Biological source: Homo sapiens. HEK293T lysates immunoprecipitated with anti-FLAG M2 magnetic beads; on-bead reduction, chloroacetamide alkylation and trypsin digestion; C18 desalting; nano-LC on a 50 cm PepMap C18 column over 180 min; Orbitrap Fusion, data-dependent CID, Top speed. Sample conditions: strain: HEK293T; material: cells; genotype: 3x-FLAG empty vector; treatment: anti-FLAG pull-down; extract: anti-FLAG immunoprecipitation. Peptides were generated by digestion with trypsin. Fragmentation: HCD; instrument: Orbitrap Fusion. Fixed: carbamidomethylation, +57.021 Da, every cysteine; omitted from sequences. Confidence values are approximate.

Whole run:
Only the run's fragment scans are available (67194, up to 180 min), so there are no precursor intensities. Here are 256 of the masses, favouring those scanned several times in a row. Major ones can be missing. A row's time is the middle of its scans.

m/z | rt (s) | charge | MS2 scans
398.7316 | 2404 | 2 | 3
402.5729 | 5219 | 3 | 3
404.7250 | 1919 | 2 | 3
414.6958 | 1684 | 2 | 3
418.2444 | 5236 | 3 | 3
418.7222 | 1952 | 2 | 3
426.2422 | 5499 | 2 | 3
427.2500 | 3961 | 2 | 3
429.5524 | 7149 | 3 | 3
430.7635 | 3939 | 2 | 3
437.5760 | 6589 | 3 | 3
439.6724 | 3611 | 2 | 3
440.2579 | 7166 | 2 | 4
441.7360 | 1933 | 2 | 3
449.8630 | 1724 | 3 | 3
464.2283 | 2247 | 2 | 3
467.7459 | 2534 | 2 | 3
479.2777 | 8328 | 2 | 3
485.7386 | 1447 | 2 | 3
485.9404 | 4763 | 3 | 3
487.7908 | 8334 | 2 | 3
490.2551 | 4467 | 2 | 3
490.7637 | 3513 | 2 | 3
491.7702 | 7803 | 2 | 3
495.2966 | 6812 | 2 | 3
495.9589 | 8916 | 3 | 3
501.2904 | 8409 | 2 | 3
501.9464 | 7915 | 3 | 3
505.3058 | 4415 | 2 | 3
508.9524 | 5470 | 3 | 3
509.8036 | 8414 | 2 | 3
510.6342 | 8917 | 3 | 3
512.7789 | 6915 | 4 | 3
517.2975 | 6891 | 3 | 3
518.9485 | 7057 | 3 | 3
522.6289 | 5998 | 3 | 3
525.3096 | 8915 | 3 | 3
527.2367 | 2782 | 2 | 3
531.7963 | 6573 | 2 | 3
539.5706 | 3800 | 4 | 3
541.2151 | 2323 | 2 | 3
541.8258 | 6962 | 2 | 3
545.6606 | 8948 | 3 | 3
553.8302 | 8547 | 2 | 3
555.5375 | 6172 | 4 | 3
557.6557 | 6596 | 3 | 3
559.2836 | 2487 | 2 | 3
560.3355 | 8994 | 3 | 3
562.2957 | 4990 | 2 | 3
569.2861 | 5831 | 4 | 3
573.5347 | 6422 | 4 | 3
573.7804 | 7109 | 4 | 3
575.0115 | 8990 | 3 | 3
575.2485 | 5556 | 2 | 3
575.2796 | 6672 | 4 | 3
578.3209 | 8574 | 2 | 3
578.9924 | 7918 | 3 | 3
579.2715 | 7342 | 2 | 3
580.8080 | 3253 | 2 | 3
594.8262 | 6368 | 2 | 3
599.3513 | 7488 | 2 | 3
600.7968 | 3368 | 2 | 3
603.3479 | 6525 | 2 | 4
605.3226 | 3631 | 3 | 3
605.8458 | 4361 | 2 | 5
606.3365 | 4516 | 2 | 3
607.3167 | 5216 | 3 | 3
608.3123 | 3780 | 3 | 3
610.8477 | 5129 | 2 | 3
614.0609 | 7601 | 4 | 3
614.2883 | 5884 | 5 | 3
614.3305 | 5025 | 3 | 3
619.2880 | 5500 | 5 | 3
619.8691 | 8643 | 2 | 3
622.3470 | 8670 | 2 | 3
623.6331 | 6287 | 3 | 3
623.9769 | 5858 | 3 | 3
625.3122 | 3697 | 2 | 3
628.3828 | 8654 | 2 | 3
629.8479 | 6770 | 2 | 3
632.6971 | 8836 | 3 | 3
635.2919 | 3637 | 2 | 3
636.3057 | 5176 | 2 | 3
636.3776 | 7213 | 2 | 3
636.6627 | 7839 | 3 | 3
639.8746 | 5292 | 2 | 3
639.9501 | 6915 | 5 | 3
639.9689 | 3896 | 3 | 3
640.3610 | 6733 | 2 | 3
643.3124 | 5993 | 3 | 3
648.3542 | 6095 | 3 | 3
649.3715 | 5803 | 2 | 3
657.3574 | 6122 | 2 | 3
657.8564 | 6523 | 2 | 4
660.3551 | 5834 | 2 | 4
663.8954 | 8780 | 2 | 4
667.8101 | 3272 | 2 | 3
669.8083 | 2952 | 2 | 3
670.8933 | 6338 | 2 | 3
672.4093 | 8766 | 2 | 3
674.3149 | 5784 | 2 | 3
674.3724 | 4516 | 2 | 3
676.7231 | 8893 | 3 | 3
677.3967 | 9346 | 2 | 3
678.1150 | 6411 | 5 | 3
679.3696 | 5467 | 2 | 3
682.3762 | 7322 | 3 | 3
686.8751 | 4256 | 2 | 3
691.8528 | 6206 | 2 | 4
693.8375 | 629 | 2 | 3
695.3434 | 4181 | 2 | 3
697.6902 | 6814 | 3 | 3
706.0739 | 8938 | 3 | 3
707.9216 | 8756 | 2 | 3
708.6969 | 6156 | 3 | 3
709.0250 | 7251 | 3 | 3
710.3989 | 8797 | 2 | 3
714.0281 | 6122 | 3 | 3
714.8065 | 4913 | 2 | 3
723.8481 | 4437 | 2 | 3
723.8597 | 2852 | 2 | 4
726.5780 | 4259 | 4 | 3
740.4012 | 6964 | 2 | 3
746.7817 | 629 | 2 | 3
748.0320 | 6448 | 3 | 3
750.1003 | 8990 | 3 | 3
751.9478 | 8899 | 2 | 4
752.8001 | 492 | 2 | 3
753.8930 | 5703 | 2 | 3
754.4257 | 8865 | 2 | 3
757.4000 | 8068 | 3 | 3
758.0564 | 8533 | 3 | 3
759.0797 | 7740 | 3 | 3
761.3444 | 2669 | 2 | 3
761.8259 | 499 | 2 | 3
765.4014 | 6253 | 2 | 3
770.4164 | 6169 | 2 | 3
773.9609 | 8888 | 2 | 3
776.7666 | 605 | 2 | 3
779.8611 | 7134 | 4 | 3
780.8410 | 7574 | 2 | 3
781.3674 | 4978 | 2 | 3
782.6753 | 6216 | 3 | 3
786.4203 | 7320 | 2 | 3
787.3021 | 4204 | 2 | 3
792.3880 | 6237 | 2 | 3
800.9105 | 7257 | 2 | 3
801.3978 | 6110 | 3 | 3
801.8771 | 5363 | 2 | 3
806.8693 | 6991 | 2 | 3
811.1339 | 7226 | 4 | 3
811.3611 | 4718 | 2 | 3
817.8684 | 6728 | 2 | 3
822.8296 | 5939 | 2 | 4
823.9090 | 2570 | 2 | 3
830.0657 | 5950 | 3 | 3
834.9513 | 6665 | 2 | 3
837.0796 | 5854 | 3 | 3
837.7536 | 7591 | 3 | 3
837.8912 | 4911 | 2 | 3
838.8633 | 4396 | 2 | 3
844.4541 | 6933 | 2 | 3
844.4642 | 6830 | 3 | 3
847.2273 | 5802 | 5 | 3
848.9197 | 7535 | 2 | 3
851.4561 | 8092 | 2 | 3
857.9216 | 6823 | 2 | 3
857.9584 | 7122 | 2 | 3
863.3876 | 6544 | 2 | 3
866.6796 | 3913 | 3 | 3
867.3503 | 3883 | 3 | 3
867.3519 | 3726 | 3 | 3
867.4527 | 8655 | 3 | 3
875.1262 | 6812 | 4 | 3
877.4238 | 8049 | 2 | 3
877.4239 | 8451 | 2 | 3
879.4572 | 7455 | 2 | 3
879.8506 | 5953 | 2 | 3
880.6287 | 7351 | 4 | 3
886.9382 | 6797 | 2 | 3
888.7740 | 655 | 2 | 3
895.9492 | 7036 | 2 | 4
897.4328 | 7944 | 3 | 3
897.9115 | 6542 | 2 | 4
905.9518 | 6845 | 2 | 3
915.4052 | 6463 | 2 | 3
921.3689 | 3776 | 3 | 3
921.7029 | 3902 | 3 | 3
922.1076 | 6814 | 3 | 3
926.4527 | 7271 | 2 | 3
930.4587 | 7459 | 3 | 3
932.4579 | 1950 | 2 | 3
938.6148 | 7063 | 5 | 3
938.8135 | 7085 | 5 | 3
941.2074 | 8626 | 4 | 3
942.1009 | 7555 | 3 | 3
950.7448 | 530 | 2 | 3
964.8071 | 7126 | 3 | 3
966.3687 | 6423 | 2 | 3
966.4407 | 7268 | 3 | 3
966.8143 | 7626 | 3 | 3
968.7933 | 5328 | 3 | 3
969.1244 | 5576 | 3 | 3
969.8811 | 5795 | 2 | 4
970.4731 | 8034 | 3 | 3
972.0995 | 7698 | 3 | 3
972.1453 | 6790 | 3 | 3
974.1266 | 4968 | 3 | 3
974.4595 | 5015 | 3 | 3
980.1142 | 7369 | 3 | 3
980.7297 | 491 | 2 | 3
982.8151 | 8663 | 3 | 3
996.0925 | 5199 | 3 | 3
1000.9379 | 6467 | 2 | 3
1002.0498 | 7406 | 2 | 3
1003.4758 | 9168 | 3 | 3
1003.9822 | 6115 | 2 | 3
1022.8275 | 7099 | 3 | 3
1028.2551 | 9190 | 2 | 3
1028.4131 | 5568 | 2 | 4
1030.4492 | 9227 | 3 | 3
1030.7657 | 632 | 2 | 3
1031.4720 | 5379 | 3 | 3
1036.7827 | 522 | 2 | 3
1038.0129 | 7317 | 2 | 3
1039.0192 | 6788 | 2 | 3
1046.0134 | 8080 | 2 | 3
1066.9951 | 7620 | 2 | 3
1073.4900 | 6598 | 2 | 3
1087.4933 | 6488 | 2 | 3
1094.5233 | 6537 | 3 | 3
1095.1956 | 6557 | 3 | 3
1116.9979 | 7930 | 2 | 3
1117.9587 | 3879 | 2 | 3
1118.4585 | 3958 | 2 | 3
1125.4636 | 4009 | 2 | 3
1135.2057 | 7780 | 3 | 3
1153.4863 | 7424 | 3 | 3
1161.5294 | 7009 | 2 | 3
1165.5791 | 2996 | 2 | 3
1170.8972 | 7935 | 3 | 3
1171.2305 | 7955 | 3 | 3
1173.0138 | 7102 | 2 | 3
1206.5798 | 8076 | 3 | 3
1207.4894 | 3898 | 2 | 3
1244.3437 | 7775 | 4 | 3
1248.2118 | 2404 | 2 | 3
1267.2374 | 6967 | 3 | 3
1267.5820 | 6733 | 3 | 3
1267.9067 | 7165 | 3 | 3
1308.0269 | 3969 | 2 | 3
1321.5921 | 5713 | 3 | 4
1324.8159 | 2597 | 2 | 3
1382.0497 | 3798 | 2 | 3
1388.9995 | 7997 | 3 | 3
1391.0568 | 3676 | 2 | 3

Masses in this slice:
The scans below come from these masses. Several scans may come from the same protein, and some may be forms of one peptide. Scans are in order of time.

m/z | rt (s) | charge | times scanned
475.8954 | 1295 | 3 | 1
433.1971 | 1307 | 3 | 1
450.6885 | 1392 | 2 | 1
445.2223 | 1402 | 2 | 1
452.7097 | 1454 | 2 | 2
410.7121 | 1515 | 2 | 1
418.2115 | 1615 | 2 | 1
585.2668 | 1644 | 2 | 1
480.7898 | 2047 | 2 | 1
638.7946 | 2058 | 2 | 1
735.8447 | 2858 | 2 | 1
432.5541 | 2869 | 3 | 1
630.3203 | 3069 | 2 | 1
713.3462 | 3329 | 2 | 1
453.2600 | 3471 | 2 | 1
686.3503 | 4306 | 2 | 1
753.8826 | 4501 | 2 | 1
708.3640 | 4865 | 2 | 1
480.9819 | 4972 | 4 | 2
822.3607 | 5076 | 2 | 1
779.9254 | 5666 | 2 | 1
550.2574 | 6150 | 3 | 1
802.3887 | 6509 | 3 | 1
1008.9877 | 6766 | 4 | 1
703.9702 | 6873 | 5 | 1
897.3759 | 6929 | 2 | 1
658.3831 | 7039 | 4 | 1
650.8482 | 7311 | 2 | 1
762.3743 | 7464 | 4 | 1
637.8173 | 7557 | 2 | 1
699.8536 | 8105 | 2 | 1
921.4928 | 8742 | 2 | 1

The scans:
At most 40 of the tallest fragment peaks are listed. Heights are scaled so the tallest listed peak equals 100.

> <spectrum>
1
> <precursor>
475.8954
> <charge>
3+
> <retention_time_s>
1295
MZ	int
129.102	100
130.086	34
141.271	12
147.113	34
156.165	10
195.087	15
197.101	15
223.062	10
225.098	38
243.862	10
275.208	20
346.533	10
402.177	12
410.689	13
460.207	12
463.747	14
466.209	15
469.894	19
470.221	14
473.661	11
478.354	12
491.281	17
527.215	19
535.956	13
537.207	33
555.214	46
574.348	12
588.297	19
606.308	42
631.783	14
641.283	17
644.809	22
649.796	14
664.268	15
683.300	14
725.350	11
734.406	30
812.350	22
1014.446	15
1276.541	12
Peak annotations: [(147.113, "y1+"), (275.208, "y2+"), (491.281, "y4+"), (606.308, "y5+"), (734.406, "y6+"), (644.809, "y11++"), (225.098, "b2+"), (555.214, "b5+"), (410.689, "b7++"), (129.102, "y1-H2O+"), (130.086, "y1-NH3+"), (588.297, "y5-H2O+"), (537.207, "b5-H2O+"), (402.177, "b7-NH3++"), (197.101, "a2+"), (469.894, "parent-H2O+++"), (470.221, "parent-NH3+++")]
Proposed sequence: HSNSEHKDSEKK - 99%
From: DNA topoisomerase 1 (TOP1, P11387)

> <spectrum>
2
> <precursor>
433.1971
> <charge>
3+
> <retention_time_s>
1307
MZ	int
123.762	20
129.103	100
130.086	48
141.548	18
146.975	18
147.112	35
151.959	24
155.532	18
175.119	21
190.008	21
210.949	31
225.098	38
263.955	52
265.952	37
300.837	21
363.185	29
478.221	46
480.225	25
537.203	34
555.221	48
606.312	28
Relative to scan 1, the neutral mass is about 128.09 Da lighter. The peaks in common include that scan's b2+, b5+ and y1+. Moved by the same mass: that scan's y4+ to 363.185 (y3+ here), y5+ to 478.221 (y4+ here), y6+ to 606.312 (y5+ here).
Peak annotations: [(147.112, "y1+"), (363.185, "y3+"), (478.221, "y4+"), (606.312, "y5+"), (480.225, "y8++"), (225.098, "b2+"), (555.221, "b5+"), (129.103, "y1-H2O+"), (130.086, "y1-NH3+"), (537.203, "b5-H2O+")]
Proposed sequence: HSNSEHKDSEK - 99%
From: DNA topoisomerase 1 (TOP1, P11387)

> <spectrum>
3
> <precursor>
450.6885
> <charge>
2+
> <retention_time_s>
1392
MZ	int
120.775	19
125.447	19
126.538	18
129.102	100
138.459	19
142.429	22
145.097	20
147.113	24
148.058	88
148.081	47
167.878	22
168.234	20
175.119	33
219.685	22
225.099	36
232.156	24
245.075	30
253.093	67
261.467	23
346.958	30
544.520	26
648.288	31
Peak annotations: [(147.113, "y1+"), (648.288, "y5+"), (253.093, "b2+"), (129.102, "y1-H2O+"), (225.099, "a2+")]
Proposed sequence: DHEEQDK - 75%
From: Mediator of RNA polymerase II transcription subunit 6 (MED6, O75586), if the peptide is right

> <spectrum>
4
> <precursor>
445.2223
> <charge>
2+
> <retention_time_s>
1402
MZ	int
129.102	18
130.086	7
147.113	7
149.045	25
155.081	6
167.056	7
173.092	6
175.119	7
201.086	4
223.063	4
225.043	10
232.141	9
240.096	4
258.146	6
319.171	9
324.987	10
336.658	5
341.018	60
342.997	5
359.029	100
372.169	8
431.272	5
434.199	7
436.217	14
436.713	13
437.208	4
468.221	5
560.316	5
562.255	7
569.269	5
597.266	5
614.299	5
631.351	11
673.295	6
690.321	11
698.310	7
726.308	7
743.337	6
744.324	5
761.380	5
Peak annotations: [(175.119, "y1+"), (431.272, "y3+"), (560.316, "y4+"), (631.351, "y5+"), (698.310, "b6-NH3+"), (436.217, "parent-H2O++"), (436.713, "parent-NH3++")]
Proposed sequence: EEAEQKR - 45% / EEAEKQR - 35%
From: Caprin-1 (CAPRIN1, Q14444), if the peptide is right

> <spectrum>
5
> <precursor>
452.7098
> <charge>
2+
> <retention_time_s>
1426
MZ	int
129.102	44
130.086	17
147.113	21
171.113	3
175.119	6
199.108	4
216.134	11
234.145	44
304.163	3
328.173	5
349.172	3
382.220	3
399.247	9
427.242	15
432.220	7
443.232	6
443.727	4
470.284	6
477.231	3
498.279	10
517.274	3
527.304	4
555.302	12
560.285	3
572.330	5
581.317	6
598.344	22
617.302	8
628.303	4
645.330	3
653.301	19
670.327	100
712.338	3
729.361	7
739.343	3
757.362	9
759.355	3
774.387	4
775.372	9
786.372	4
Peak annotations: [(175.119, "y1+"), (304.163, "y2+"), (432.220, "y3+"), (560.285, "y4+"), (617.302, "y5+"), (775.372, "y7+"), (757.362, "y7-H2O+")]
Proposed sequence: EGTGQQER - 90%
From: La-related protein 1 (LARP1, Q6PKG0)
Likely interfering peptide: RGNVAGDSK, charge 2, m/z 452.24; its peaks: y1+ 147.113, y2+ 234.145, b3+ 328.173, y3+ 349.172, b4+ 427.242, y5+ 477.231, b5+ 498.279, b6+ 555.302, b7+ 670.327

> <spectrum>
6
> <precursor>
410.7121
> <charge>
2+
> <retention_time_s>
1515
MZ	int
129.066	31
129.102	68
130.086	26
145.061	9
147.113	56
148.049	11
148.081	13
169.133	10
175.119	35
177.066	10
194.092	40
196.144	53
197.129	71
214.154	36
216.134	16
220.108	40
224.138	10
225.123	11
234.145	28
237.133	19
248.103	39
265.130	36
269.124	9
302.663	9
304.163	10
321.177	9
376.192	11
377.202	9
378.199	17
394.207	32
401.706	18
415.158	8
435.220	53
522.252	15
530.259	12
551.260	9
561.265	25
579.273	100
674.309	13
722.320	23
Peak annotations: [(147.113, "y1+"), (234.145, "y2+"), (321.177, "y3+"), (378.199, "y4+"), (435.220, "y5+"), (522.252, "y6+"), (579.273, "y7+"), (674.309, "b8+"), (129.102, "y1-H2O+"), (130.086, "y1-NH3+"), (216.134, "y2-H2O+"), (561.265, "y7-H2O+"), (224.138, "b2-H2O+"), (225.123, "b2-NH3+"), (214.154, "a2+"), (401.706, "parent-H2O++"), (145.061, "internal GS")]
Proposed sequence: QIGSGGSSK - 99%
From: Dual specificity protein kinase TTK (TTK, P33981)

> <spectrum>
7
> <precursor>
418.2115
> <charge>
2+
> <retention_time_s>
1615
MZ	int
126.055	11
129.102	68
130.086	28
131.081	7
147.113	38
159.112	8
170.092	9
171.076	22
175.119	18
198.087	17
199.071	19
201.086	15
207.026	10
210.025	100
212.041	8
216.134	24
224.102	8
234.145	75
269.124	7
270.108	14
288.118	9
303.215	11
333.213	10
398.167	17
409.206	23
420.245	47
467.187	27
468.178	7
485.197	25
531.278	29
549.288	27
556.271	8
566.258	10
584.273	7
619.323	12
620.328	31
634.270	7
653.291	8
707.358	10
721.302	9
Peak annotations: [(147.113, "y1+"), (234.145, "y2+"), (333.213, "y3+"), (420.245, "y4+"), (549.288, "y5+"), (620.328, "y6+"), (707.358, "y7+"), (129.102, "y1-H2O+"), (130.086, "y1-NH3+"), (216.134, "y2-H2O+"), (531.278, "y5-H2O+"), (198.087, "b2-H2O+"), (199.071, "b2-NH3+"), (269.124, "b3-H2O+"), (270.108, "b3-NH3+"), (398.167, "b4-H2O+"), (485.197, "b5-H2O+"), (584.273, "b6-H2O+"), (409.206, "parent-H2O++"), (201.086, "internal AE"), (288.118, "internal SAE")]
Proposed sequence: QSAESVSK - 99%
From: Mitochondrial import inner membrane translocase subunit TIM44 (TIMM44, O43615)

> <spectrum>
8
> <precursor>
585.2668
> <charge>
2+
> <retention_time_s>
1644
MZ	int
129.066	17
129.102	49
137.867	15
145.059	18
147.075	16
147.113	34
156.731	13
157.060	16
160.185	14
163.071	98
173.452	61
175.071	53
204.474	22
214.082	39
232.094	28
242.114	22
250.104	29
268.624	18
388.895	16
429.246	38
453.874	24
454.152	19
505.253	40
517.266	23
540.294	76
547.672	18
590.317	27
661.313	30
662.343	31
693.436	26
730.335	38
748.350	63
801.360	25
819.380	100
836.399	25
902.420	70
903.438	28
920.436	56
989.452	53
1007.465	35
Peak annotations: [(163.071, "y2+"), (250.104, "y3+"), (517.266, "b5+"), (661.313, "b7+"), (748.350, "b8+"), (819.380, "b9+"), (920.436, "b10+"), (1007.465, "b11+"), (145.059, "y2-H2O+"), (232.094, "y3-H2O+"), (730.335, "b8-H2O+"), (801.360, "b9-H2O+"), (902.420, "b10-H2O+"), (989.452, "b11-H2O+"), (147.075, "internal SS-CO"), (157.060, "internal SS-H2O"), (175.071, "internal SS")]
Proposed sequence: KSSVN[Deamidated]GSSATSSG - 95%
From: Polycomb complex protein BMI-1 (BMI1, P35226)

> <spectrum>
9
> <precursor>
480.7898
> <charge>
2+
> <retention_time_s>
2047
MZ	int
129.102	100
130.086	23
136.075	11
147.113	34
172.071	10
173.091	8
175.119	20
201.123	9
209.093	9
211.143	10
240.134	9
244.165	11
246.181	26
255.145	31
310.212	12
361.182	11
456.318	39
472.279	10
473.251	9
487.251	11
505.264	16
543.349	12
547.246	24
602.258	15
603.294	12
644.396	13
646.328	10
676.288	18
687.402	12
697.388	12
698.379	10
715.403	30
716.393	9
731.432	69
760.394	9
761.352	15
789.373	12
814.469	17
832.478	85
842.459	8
Peak annotations: [(147.113, "y1+"), (246.181, "y2+"), (456.318, "y4+"), (543.349, "y5+"), (644.396, "y6+"), (731.432, "y7+"), (832.478, "y8+"), (505.264, "b5+"), (715.403, "b7+"), (814.469, "b8+"), (129.102, "y1-H2O+"), (130.086, "y1-NH3+"), (487.251, "b5-H2O+"), (697.388, "b7-H2O+"), (698.379, "b7-NH3+"), (687.402, "a7+"), (472.279, "parent-NH3++"), (211.143, "internal PI"), (310.212, "internal PIV")]
Proposed sequence: KTSTSPIVK - 99%

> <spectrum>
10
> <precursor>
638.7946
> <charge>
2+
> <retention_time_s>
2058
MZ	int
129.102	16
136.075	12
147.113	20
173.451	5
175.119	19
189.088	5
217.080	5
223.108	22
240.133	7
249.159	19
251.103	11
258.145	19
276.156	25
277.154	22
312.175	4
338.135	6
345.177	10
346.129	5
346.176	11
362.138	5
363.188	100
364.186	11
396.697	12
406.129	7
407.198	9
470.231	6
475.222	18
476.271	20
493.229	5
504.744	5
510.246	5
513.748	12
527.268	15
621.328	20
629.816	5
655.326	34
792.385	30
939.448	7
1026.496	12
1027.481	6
Peak annotations: [(175.119, "y1+"), (312.175, "y2+"), (527.268, "y4+"), (655.326, "y5+"), (792.385, "y6+"), (396.697, "y6++"), (939.448, "y7+"), (470.231, "y7++"), (1026.496, "y8+"), (513.748, "y8++"), (251.103, "b2+"), (338.135, "b3+"), (510.246, "y4-NH3+"), (504.744, "y8-H2O++"), (223.108, "a2+"), (136.075, "Y immonium")]
Proposed sequence: SYSFHQSQHR - 99%
From: Periphilin-1 (PPHLN1, Q8NEY8)

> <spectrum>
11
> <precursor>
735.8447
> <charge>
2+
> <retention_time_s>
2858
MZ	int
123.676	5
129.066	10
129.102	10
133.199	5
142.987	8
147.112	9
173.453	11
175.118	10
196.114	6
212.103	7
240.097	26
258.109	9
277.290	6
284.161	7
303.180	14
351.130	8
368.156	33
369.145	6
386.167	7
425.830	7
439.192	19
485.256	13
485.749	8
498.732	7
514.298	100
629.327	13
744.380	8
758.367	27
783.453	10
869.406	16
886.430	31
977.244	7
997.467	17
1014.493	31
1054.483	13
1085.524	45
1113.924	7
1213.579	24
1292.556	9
Peak annotations: [(175.118, "y1+"), (514.298, "y4+"), (629.327, "y5+"), (758.367, "y6+"), (886.430, "y7+"), (1014.493, "y8+"), (1085.524, "y9+"), (1213.579, "y10+"), (258.109, "b2+"), (386.167, "b3+"), (869.406, "y7-NH3+"), (997.467, "y8-NH3+"), (240.097, "b2-H2O+"), (368.156, "b3-H2O+"), (369.145, "b3-NH3+"), (439.192, "b4-H2O+")]
Proposed sequence: EQQAQQEDPIER - 99%
From: Rab GTPase-activating protein 1 (RABGAP1, Q9Y3P9)

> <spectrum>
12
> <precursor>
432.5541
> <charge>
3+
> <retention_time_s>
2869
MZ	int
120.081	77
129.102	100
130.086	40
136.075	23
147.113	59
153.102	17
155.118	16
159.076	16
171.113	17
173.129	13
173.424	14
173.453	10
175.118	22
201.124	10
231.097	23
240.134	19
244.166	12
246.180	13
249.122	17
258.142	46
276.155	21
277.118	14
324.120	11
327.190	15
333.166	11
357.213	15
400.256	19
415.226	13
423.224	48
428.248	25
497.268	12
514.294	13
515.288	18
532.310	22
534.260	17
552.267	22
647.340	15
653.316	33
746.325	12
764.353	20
Peak annotations: [(147.113, "y1+"), (276.155, "y2+"), (423.224, "y3+"), (552.267, "y4+"), (653.316, "y5+"), (357.213, "b3+"), (428.248, "b4+"), (515.288, "b5+"), (258.142, "b5++"), (129.102, "y1-H2O+"), (130.086, "y1-NH3+"), (534.260, "y4-H2O+"), (764.353, "y6-NH3+"), (497.268, "b5-H2O+"), (400.256, "a4+"), (159.076, "internal AS"), (231.097, "internal TE"), (249.122, "internal EF-CO"), (277.118, "internal EF"), (120.081, "F immonium")]
Proposed sequence: KIDASQTEFEK - 99%
From: Protein transport protein Sec31A (SEC31A, O94979)

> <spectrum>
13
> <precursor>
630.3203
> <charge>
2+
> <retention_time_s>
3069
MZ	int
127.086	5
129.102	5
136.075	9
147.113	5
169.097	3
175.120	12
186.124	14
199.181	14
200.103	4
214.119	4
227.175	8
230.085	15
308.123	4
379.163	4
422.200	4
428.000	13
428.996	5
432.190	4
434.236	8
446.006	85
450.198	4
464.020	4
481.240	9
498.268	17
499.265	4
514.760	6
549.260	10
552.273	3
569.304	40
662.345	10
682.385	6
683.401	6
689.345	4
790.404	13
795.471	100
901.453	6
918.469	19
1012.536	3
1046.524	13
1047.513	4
Peak annotations: [(175.120, "y1+"), (434.236, "y4+"), (549.260, "y5+"), (662.345, "y6+"), (790.404, "y7+"), (918.469, "y8+"), (1046.524, "y9+"), (214.119, "b2+"), (901.453, "y8-NH3+"), (514.760, "y9-H2O++"), (186.124, "a2+"), (498.268, "internal QQQL")]
Proposed sequence: NVQQQLDATSR - 99%
From: TIMELESS-interacting protein (TIPIN, Q9BVW5)

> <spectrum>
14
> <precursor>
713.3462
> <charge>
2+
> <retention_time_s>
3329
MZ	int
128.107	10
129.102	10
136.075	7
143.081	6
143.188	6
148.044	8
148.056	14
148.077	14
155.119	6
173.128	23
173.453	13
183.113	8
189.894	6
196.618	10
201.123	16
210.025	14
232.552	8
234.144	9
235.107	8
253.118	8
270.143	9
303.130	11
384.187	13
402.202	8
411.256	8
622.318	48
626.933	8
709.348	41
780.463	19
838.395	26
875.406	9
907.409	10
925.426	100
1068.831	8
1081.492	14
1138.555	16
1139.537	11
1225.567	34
Peak annotations: [(234.144, "y2+"), (622.318, "y6+"), (709.348, "y7+"), (838.395, "y8+"), (925.426, "y9+"), (1225.567, "y13+"), (201.123, "b2+"), (402.202, "b5+"), (129.102, "y1-H2O+"), (907.409, "y9-H2O+"), (183.113, "b2-H2O+"), (270.143, "b3-H2O+"), (384.187, "b5-H2O+"), (173.128, "a2+"), (235.107, "internal FS"), (303.130, "internal TSGG")]
Proposed sequence: VTSGGVSESPSGFSK - 99%
From: Serine/threonine-protein kinase Chk1 (CHEK1, O14757)

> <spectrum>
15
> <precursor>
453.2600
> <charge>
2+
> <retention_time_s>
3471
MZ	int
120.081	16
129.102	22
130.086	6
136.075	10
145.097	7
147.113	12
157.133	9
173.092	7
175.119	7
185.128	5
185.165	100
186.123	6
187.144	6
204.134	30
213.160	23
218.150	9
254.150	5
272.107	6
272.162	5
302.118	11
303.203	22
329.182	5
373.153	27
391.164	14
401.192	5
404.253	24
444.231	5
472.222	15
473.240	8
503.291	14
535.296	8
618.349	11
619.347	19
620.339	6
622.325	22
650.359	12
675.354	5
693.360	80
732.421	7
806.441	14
Peak annotations: [(147.113, "y1+"), (204.134, "y2+"), (303.203, "y3+"), (404.253, "y4+"), (535.296, "y5+"), (622.325, "y6+"), (693.360, "y7+"), (806.441, "y8+"), (213.160, "b2+"), (129.102, "y1-H2O+"), (130.086, "y1-NH3+"), (186.123, "y2-H2O+"), (675.354, "y7-H2O+"), (185.165, "a2+"), (157.133, "internal IA-CO"), (185.128, "internal IA"), (254.150, "internal IAS-H2O"), (272.162, "internal IAS"), (391.164, "internal ASMT")]
Proposed sequence: VIASMTVGK - 90% / VIAAM[Oxidation]TVGK - 5%
From: AP-1 complex subunit beta-1 (AP1B1, Q10567)

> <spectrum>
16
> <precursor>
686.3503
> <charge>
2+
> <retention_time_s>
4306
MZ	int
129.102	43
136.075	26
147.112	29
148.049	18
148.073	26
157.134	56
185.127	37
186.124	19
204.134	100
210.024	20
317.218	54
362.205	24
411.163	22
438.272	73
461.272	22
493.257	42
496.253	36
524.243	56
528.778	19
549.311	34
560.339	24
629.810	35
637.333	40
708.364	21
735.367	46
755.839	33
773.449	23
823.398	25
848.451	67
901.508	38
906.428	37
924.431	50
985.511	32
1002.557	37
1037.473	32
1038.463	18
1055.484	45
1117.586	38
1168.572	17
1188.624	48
Peak annotations: [(147.112, "y1+"), (204.134, "y2+"), (317.218, "y3+"), (549.311, "y5+"), (735.367, "y7+"), (848.451, "y8+"), (985.511, "y9+"), (493.257, "y9++"), (528.778, "y10++"), (629.810, "y12++"), (524.243, "b5+"), (637.333, "b6+"), (708.364, "b7+"), (823.398, "b8+"), (924.431, "b9+"), (1055.484, "b10+"), (1168.572, "b11+"), (129.102, "y1-H2O+"), (186.124, "y2-H2O+"), (906.428, "b9-H2O+"), (1037.473, "b10-H2O+"), (496.253, "a5+"), (157.134, "internal LA-CO"), (185.127, "internal LA"), (411.163, "internal SDAH")]
Proposed sequence: ISDAHLADTMIGK - 99%
From: Spindlin-1 (SPIN1, Q9Y657)

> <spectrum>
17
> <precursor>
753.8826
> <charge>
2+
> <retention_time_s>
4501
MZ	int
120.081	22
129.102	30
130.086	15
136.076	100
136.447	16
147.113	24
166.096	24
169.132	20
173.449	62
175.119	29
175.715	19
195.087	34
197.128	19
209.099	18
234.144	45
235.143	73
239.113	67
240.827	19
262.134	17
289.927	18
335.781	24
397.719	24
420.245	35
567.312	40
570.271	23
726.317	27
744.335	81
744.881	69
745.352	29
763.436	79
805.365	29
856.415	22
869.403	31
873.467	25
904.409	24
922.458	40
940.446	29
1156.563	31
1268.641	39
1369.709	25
Peak annotations: [(147.113, "y1+"), (234.144, "y2+"), (420.245, "y4+"), (567.312, "y5+"), (763.436, "y7+"), (1268.641, "y11+"), (1369.709, "y12+"), (239.113, "b2+"), (744.335, "b6+"), (940.446, "b8+"), (129.102, "y1-H2O+"), (130.086, "y1-NH3+"), (873.467, "y8-H2O+"), (726.317, "b6-H2O+"), (744.881, "parent-H2O++"), (169.132, "internal PV-CO"), (197.128, "internal PV"), (120.081, "F immonium")]
Proposed sequence: HTTFEQPVFSVSK - 99%
From: Dual specificity protein kinase TTK (TTK, P33981)

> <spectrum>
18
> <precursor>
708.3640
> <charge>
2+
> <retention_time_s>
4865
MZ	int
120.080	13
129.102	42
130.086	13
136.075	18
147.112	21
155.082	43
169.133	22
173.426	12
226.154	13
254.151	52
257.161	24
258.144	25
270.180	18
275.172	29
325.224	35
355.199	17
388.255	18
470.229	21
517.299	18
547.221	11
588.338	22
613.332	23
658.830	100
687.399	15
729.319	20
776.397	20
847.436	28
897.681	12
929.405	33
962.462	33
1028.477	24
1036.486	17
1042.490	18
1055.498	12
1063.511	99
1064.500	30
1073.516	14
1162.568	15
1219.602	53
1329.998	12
Peak annotations: [(147.112, "y1+"), (275.172, "y2+"), (388.255, "y3+"), (517.299, "y4+"), (588.338, "y5+"), (687.399, "y6+"), (847.436, "y7+"), (962.462, "y8+"), (1063.511, "y9+"), (1162.568, "y10+"), (1219.602, "y11+"), (658.830, "y12++"), (254.151, "b3+"), (729.319, "b7+"), (1028.477, "b10+"), (129.102, "y1-H2O+"), (130.086, "y1-NH3+"), (257.161, "y2-H2O+"), (258.144, "y2-NH3+"), (169.133, "a2+"), (226.154, "a3+"), (155.082, "internal PG"), (355.199, "internal PGVT"), (470.229, "internal PGVTD")]
Proposed sequence: VPGVTDCVAEIQK - 99%
From: Nucleosome-remodeling factor subunit BPTF (BPTF, Q12830)

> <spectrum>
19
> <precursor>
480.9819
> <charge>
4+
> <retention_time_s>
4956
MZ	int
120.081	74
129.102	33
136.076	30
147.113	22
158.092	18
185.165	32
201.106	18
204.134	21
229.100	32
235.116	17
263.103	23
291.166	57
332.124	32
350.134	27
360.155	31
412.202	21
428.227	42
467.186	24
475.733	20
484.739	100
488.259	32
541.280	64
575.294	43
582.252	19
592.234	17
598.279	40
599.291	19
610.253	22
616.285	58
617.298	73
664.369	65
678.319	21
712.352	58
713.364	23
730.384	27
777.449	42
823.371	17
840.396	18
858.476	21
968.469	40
Peak annotations: [(147.113, "y1+"), (204.134, "y2+"), (291.166, "y3+"), (428.227, "y4+"), (575.294, "y5+"), (712.352, "y6+"), (968.469, "y9+"), (484.739, "y9++"), (541.280, "y10++"), (263.103, "b2+"), (350.134, "b3+"), (610.253, "b5+"), (129.102, "y1-H2O+"), (475.733, "y9-H2O++"), (332.124, "b3-H2O+"), (592.234, "b5-H2O+"), (582.252, "a5+"), (201.106, "internal PM-CO"), (229.100, "internal PM"), (120.081, "F immonium"), (136.076, "Y immonium")]
Proposed sequence: FDSYPMVLGAQHFHSGK - 99%
From: E3 ubiquitin-protein ligase TRIM21 (TRIM21, P19474)
Likely interfering peptide: HPFSFPLENQAR, charge 3, m/z 481.58; its peaks: y4+ 488.259, b5+ 616.285, y5+ 617.298, y6+ 730.384

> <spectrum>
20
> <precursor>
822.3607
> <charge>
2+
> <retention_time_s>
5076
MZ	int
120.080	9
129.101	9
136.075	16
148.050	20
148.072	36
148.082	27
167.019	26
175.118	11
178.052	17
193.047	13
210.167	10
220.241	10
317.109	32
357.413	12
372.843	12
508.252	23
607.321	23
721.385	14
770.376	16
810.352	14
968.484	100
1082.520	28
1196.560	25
Peak annotations: [(175.118, "y1+"), (508.252, "y4+"), (607.321, "y5+"), (770.376, "y6+"), (968.484, "y8+"), (1082.520, "y9+"), (1196.560, "y10+"), (317.109, "b3+"), (120.080, "F immonium"), (136.075, "Y immonium")]
Proposed sequence: SNDMNNPTYVGFER - 99%
From: DEP domain-containing protein 1A (DEPDC1, Q5TB30)

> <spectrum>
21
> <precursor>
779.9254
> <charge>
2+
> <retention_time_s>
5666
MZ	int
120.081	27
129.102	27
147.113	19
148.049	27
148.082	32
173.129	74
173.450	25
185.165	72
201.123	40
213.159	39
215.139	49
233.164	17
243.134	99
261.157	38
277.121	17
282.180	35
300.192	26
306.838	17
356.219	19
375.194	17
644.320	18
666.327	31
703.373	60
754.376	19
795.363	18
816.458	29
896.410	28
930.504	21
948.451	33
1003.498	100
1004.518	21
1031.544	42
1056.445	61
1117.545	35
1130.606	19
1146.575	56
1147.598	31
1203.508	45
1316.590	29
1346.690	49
Peak annotations: [(147.113, "y1+"), (261.157, "y2+"), (703.373, "y6+"), (816.458, "y7+"), (930.504, "y8+"), (1031.544, "y9+"), (1146.575, "y10+"), (1346.690, "y12+"), (213.159, "b2+"), (300.192, "b3+"), (129.102, "y1-H2O+"), (282.180, "b3-H2O+"), (185.165, "a2+")]
Proposed sequence: VLSLDTNITNQVNK - 99%
From: DNA polymerase epsilon catalytic subunit A (POLE, Q07864)

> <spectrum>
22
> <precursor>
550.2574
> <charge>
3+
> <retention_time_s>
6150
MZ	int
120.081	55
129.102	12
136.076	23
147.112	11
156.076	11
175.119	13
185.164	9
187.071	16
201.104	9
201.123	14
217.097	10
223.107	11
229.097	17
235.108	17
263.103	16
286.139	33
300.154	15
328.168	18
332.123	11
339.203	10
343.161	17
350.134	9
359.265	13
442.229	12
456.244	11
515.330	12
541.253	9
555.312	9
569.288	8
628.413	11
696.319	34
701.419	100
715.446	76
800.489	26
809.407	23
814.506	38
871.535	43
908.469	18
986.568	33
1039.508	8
Against scan 19, the neutral mass is about 272.15 Da lighter. Recurring here: that scan's b2+ and b3+. Moved by the same mass: scan 19's y4+ to 156.076 (y1+ here), y9+ to 696.319 (y6+ here).
Peak annotations: [(156.076, "y1+"), (696.319, "y6+"), (809.407, "y7+"), (908.469, "y8+"), (1039.508, "y9+"), (263.103, "b2+"), (350.134, "b3+"), (332.123, "b3-H2O+"), (235.108, "a2+"), (328.168, "internal PMV"), (120.081, "F immonium"), (136.076, "Y immonium")]
Proposed sequence: FDSYPMVLGAQHFH - 99%
From: E3 ubiquitin-protein ligase TRIM21 (TRIM21, P19474)

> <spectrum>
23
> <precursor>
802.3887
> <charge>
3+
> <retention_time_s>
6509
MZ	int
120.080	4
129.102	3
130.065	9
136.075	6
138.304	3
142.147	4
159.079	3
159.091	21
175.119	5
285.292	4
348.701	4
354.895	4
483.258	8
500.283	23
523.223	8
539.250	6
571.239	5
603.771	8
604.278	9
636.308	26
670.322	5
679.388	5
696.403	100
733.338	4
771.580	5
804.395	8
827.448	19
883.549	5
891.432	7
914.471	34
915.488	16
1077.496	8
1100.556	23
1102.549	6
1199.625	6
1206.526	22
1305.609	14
Peak annotations: [(175.119, "y1+"), (500.283, "y4+"), (696.403, "y6+"), (348.701, "y6++"), (827.448, "y7+"), (914.471, "y8+"), (1100.556, "y9+"), (1199.625, "y10+"), (523.223, "b5+"), (636.308, "b6+"), (804.395, "b8+"), (891.432, "b9+"), (1077.496, "b11+"), (539.250, "b11++"), (1206.526, "b12+"), (603.771, "b12++"), (1305.609, "b13+"), (483.258, "y4-NH3+"), (571.239, "internal PASEGE"), (159.091, "W immonium"), (604.278, "b12++ iso1")]
Proposed sequence: AAQHDLPASEGEVWSMPVPVER - 99%
From: Katanin p60 ATPase-containing subunit A1 (KATNA1, O75449)

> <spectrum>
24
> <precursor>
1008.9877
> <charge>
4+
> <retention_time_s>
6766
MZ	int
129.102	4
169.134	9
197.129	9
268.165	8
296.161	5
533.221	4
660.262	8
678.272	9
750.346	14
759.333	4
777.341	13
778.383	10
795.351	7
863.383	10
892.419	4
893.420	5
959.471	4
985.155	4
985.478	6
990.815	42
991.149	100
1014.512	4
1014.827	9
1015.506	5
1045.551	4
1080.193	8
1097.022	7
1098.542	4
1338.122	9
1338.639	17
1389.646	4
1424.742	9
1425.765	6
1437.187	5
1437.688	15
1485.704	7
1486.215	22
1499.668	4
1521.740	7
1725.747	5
Peak annotations: [(893.420, "y8+"), (1499.668, "y13+"), (750.346, "y13++"), (1725.747, "y15+"), (863.383, "y15++"), (1097.022, "y19++"), (1338.639, "y23++"), (1437.688, "y25++"), (1486.215, "y26++"), (991.149, "y26+++"), (1521.740, "y27++"), (1014.827, "y27+++"), (1080.193, "y29+++"), (533.221, "b6+"), (795.351, "b8+"), (892.419, "b9+"), (129.102, "y1-H2O+"), (678.272, "b7-H2O+"), (777.341, "b8-H2O+"), (169.134, "internal VP-CO"), (197.129, "internal VP"), (268.165, "internal PVA"), (296.161, "internal PPT")]
Proposed sequence: GSESATYVPVAPPTPAWQ[Deamidated]PEIKPEPAWHDQDETSSVK - 70% / GSESATYVPVAPPTPAWQPEIKPEPAWHDQDETSSVK isolated at M+1 - 15%
From: La-related protein 1 (LARP1, Q6PKG0)

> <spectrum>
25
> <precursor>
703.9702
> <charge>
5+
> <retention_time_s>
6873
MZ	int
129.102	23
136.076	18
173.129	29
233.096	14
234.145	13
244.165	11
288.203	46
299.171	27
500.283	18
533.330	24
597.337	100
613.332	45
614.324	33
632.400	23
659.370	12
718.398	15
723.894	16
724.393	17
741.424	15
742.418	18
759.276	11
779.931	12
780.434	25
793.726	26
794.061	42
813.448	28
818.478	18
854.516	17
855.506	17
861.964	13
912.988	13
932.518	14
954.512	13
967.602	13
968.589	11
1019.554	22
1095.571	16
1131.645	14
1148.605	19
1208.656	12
Peak annotations: [(288.203, "y2+"), (500.283, "y4+"), (597.337, "y5+"), (299.171, "y5++"), (1095.571, "b11+"), (1208.656, "b12+"), (793.726, "b22+++"), (780.434, "y7-NH3+"), (136.076, "Y immonium"), (794.061, "b22+++ iso1")]
Proposed sequence: KTLSGFSSTSVLPHTGYIYHSDIVQSLPPDLR - 60%
From: U4/U6 small nuclear ribonucleoprotein Prp31 (PRPF31, Q8WWY3), if the peptide is right

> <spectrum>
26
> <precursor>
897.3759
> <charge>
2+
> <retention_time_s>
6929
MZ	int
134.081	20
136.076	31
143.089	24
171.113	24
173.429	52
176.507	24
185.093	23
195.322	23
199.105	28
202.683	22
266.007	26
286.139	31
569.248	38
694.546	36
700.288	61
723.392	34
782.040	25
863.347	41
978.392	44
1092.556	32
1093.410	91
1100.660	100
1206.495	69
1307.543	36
Peak annotations: [(569.248, "y4+"), (700.288, "y5+"), (863.347, "y6+"), (978.392, "y7+"), (1093.410, "y8+"), (1206.495, "y9+"), (1307.543, "y10+"), (199.105, "b2+"), (286.139, "b3+"), (171.113, "a2+"), (185.093, "internal PS"), (136.076, "Y immonium")]
Proposed sequence: TPSSNTLDDYMSCFR - 99%
From: Dual specificity protein kinase TTK (TTK, P33981)

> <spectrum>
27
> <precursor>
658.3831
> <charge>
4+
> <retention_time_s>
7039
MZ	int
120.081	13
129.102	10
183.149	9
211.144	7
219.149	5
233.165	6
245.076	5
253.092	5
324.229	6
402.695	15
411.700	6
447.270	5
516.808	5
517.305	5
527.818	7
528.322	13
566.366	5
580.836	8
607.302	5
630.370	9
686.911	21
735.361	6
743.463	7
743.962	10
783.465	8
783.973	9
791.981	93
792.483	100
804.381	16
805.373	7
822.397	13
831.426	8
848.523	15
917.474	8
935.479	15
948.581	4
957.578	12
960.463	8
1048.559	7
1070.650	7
Peak annotations: [(516.808, "y9++"), (580.836, "y10++"), (630.370, "y11++"), (686.911, "y12++"), (743.463, "y13++"), (791.981, "y14++"), (528.322, "y14+++"), (848.523, "y15++"), (948.581, "y17++"), (447.270, "b4+"), (607.302, "b5+"), (735.361, "b6+"), (822.397, "b7+"), (411.700, "b7++"), (935.479, "b8+"), (1048.559, "b9+"), (783.465, "y14-NH3++"), (804.381, "b7-H2O+"), (805.373, "b7-NH3+"), (402.695, "b7-H2O++"), (917.474, "b8-H2O+"), (183.149, "internal LP-CO"), (211.144, "internal LP"), (324.229, "internal LLP"), (517.305, "y9++ iso1"), (743.962, "y13++ iso1"), (783.973, "y14-NH3++ iso1"), (792.483, "y14++ iso1")]
Proposed sequence: HPVLCQSLLPILVQHITGPVRPR - 99%
From: Myb-binding protein 1A (MYBBP1A, Q9BQG0)

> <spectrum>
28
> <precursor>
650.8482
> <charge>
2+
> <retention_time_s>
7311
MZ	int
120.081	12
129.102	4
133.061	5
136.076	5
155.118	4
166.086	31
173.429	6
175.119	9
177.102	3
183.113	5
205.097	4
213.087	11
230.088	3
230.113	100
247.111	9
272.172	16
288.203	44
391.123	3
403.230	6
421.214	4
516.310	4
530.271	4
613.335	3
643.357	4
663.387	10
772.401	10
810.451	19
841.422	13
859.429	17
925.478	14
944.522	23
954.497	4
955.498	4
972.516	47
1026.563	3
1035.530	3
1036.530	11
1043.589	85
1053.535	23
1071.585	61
Peak annotations: [(133.061, "y1+"), (230.113, "y2+"), (530.271, "b4+"), (643.357, "b5+"), (772.401, "b6+"), (859.429, "b7+"), (972.516, "b8+"), (1071.585, "b9+"), (213.087, "y2-NH3+"), (841.422, "b7-H2O+"), (421.214, "b7-H2O++"), (954.497, "b8-H2O+"), (955.498, "b8-NH3+"), (944.522, "a8+"), (1043.589, "a9+"), (120.081, "F immonium")]
Proposed sequence: RFPELESLVPN - 99%
From: U4/U6 small nuclear ribonucleoprotein Prp31 (PRPF31, Q8WWY3)

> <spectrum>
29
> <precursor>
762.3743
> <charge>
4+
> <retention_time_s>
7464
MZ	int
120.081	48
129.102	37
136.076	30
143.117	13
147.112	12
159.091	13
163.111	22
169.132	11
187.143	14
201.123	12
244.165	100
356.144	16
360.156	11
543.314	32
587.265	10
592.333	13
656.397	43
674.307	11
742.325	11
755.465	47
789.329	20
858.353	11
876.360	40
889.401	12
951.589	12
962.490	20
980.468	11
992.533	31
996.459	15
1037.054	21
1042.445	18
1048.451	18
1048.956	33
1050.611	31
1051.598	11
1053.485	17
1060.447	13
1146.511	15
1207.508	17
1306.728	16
Peak annotations: [(147.112, "y1+"), (244.165, "y2+"), (543.314, "y5+"), (656.397, "y6+"), (755.465, "y7+"), (951.589, "y9+"), (1306.728, "y12+"), (587.265, "b5+"), (674.307, "b6+"), (789.329, "b7+"), (876.360, "b8+"), (1060.447, "b10+"), (1207.508, "b11+"), (742.325, "b13++"), (1048.451, "b18++"), (1146.511, "b20++"), (129.102, "y1-H2O+"), (858.353, "b8-H2O+"), (1042.445, "b10-H2O+"), (356.144, "internal PEE"), (120.081, "F immonium"), (1048.956, "b18++ iso1")]
Proposed sequence: KLDDDSDSPSFFEEKPEEPVVLALDPK - 99%
From: Activity-dependent neuroprotector homeobox protein (ADNP, Q9H2P0)

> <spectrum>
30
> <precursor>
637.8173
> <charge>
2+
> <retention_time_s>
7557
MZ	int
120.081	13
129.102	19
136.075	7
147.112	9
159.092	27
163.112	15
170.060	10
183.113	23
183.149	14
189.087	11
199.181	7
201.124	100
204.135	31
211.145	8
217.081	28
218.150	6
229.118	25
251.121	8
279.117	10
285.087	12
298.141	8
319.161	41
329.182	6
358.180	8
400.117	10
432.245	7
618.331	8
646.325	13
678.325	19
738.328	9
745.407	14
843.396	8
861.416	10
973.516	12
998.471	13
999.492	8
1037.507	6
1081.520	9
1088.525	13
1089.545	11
Peak annotations: [(147.112, "y1+"), (218.150, "y2+"), (745.407, "y7+"), (973.516, "y9+"), (129.102, "y1-H2O+"), (201.124, "y2-NH3+"), (329.182, "y3-H2O+"), (159.092, "W immonium")]
Proposed sequence: WDDIADLVEAK - 90%
From: Katanin p60 ATPase-containing subunit A1 (KATNA1, O75449)

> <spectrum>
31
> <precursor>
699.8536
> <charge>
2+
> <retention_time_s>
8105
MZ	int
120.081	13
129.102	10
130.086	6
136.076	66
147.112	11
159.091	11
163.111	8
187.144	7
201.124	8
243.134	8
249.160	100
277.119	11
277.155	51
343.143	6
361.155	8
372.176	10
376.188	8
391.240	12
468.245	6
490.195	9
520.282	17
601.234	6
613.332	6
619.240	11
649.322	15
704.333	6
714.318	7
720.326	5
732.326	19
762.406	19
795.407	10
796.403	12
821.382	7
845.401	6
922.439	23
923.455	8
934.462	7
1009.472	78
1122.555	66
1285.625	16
Peak annotations: [(147.112, "y1+"), (391.240, "y3+"), (520.282, "y4+"), (649.322, "y5+"), (762.406, "y6+"), (922.439, "y7+"), (1009.472, "y8+"), (1122.555, "y9+"), (1285.625, "y10+"), (277.155, "b2+"), (129.102, "y1-H2O+"), (130.086, "y1-NH3+"), (249.160, "a2+"), (201.124, "internal LS"), (243.134, "internal LE"), (343.143, "internal LSC-H2O"), (361.155, "internal LSC"), (372.176, "internal LEE"), (490.195, "internal SCLE"), (136.076, "Y immonium")]
Proposed sequence: IYLSCLEELMK - 99%
From: Pachytene checkpoint protein 2 homolog (TRIP13, Q15645)

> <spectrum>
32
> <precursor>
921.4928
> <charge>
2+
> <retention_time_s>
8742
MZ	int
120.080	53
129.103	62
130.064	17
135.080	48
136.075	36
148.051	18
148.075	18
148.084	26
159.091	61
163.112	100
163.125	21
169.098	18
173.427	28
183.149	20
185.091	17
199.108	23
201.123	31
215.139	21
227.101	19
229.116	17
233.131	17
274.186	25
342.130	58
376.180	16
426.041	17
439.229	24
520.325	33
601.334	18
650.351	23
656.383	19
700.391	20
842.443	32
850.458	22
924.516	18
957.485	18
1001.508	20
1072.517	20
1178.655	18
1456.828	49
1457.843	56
Peak annotations: no assignments
Proposed sequence: not identified

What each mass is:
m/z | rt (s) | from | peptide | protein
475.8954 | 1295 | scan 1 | HSNSEHKDSEKK | TOP1
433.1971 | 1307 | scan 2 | HSNSEHKDSEK | TOP1
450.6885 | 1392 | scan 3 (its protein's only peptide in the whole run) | DHEEQDK (uncertain) | MED6, if the peptide is right (rests on one peptide)
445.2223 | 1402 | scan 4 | EEAEQKR (only a guess) | CAPRIN1, if the peptide is right
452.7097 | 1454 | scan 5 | EGTGQQER | LARP1
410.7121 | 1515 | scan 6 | QIGSGGSSK | TTK
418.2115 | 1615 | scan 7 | QSAESVSK | TIMM44
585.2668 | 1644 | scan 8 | KSSVN[Deamidated]GSSATSSG | BMI1
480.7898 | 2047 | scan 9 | KTSTSPIVK | -
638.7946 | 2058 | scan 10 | SYSFHQSQHR | PPHLN1
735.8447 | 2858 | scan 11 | EQQAQQEDPIER | RABGAP1
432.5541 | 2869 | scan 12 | KIDASQTEFEK | SEC31A
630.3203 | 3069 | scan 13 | NVQQQLDATSR | TIPIN
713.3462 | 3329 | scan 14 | VTSGGVSESPSGFSK | CHEK1
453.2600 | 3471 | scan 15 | VIASMTVGK | AP1B1
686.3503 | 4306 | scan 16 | ISDAHLADTMIGK | SPIN1
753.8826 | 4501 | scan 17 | HTTFEQPVFSVSK | TTK
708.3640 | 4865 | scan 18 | VPGVTDCVAEIQK | BPTF
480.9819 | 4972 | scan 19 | FDSYPMVLGAQHFHSGK | TRIM21
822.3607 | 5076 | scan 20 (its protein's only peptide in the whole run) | SNDMNNPTYVGFER | DEPDC1 (rests on one peptide)
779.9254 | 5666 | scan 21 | VLSLDTNITNQVNK | POLE
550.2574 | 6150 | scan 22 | FDSYPMVLGAQHFH | TRIM21
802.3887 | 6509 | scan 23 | AAQHDLPASEGEVWSMPVPVER | KATNA1
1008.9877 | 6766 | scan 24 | GSESATYVPVAPPTPAWQ[Deamidated]PEIKPEPAWHDQDETSSVK (uncertain) | LARP1
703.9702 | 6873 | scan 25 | KTLSGFSSTSVLPHTGYIYHSDIVQSLPPDLR (uncertain) | PRPF31, if the peptide is right
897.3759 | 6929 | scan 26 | TPSSNTLDDYMSCFR | TTK
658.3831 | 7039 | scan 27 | HPVLCQSLLPILVQHITGPVRPR | MYBBP1A
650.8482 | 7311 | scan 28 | RFPELESLVPN | PRPF31
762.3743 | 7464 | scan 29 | KLDDDSDSPSFFEEKPEEPVVLALDPK | ADNP
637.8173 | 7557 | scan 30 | WDDIADLVEAK | KATNA1
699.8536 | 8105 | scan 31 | IYLSCLEELMK | TRIP13
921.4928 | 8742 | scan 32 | no label | -

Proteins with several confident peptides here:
- Scans 1 and 2: 2 peptides of DNA topoisomerase 1 (TOP1, P11387). These scans cover residues 49-60 of its 765 residues.
- Scans 5 and 24: 2 peptides of La-related protein 1 (LARP1, Q6PKG0). These scans cover residues 66-73 and 290-326 of its 1096 residues.
- Scans 6, 17 and 26: 3 peptides of Dual specificity protein kinase TTK (TTK, P33981). These scans cover residues 422-434, 453-467 and 530-538 of its 857 residues.
- Scans 19 and 22: 2 peptides of E3 ubiquitin-protein ligase TRIM21 (TRIM21, P19474). These scans cover residues 325-341 of its 475 residues.
- Scans 23 and 30: 2 peptides of Katanin p60 ATPase-containing subunit A1 (KATNA1, O75449). These scans cover residues 85-106 and 208-218 of its 491 residues.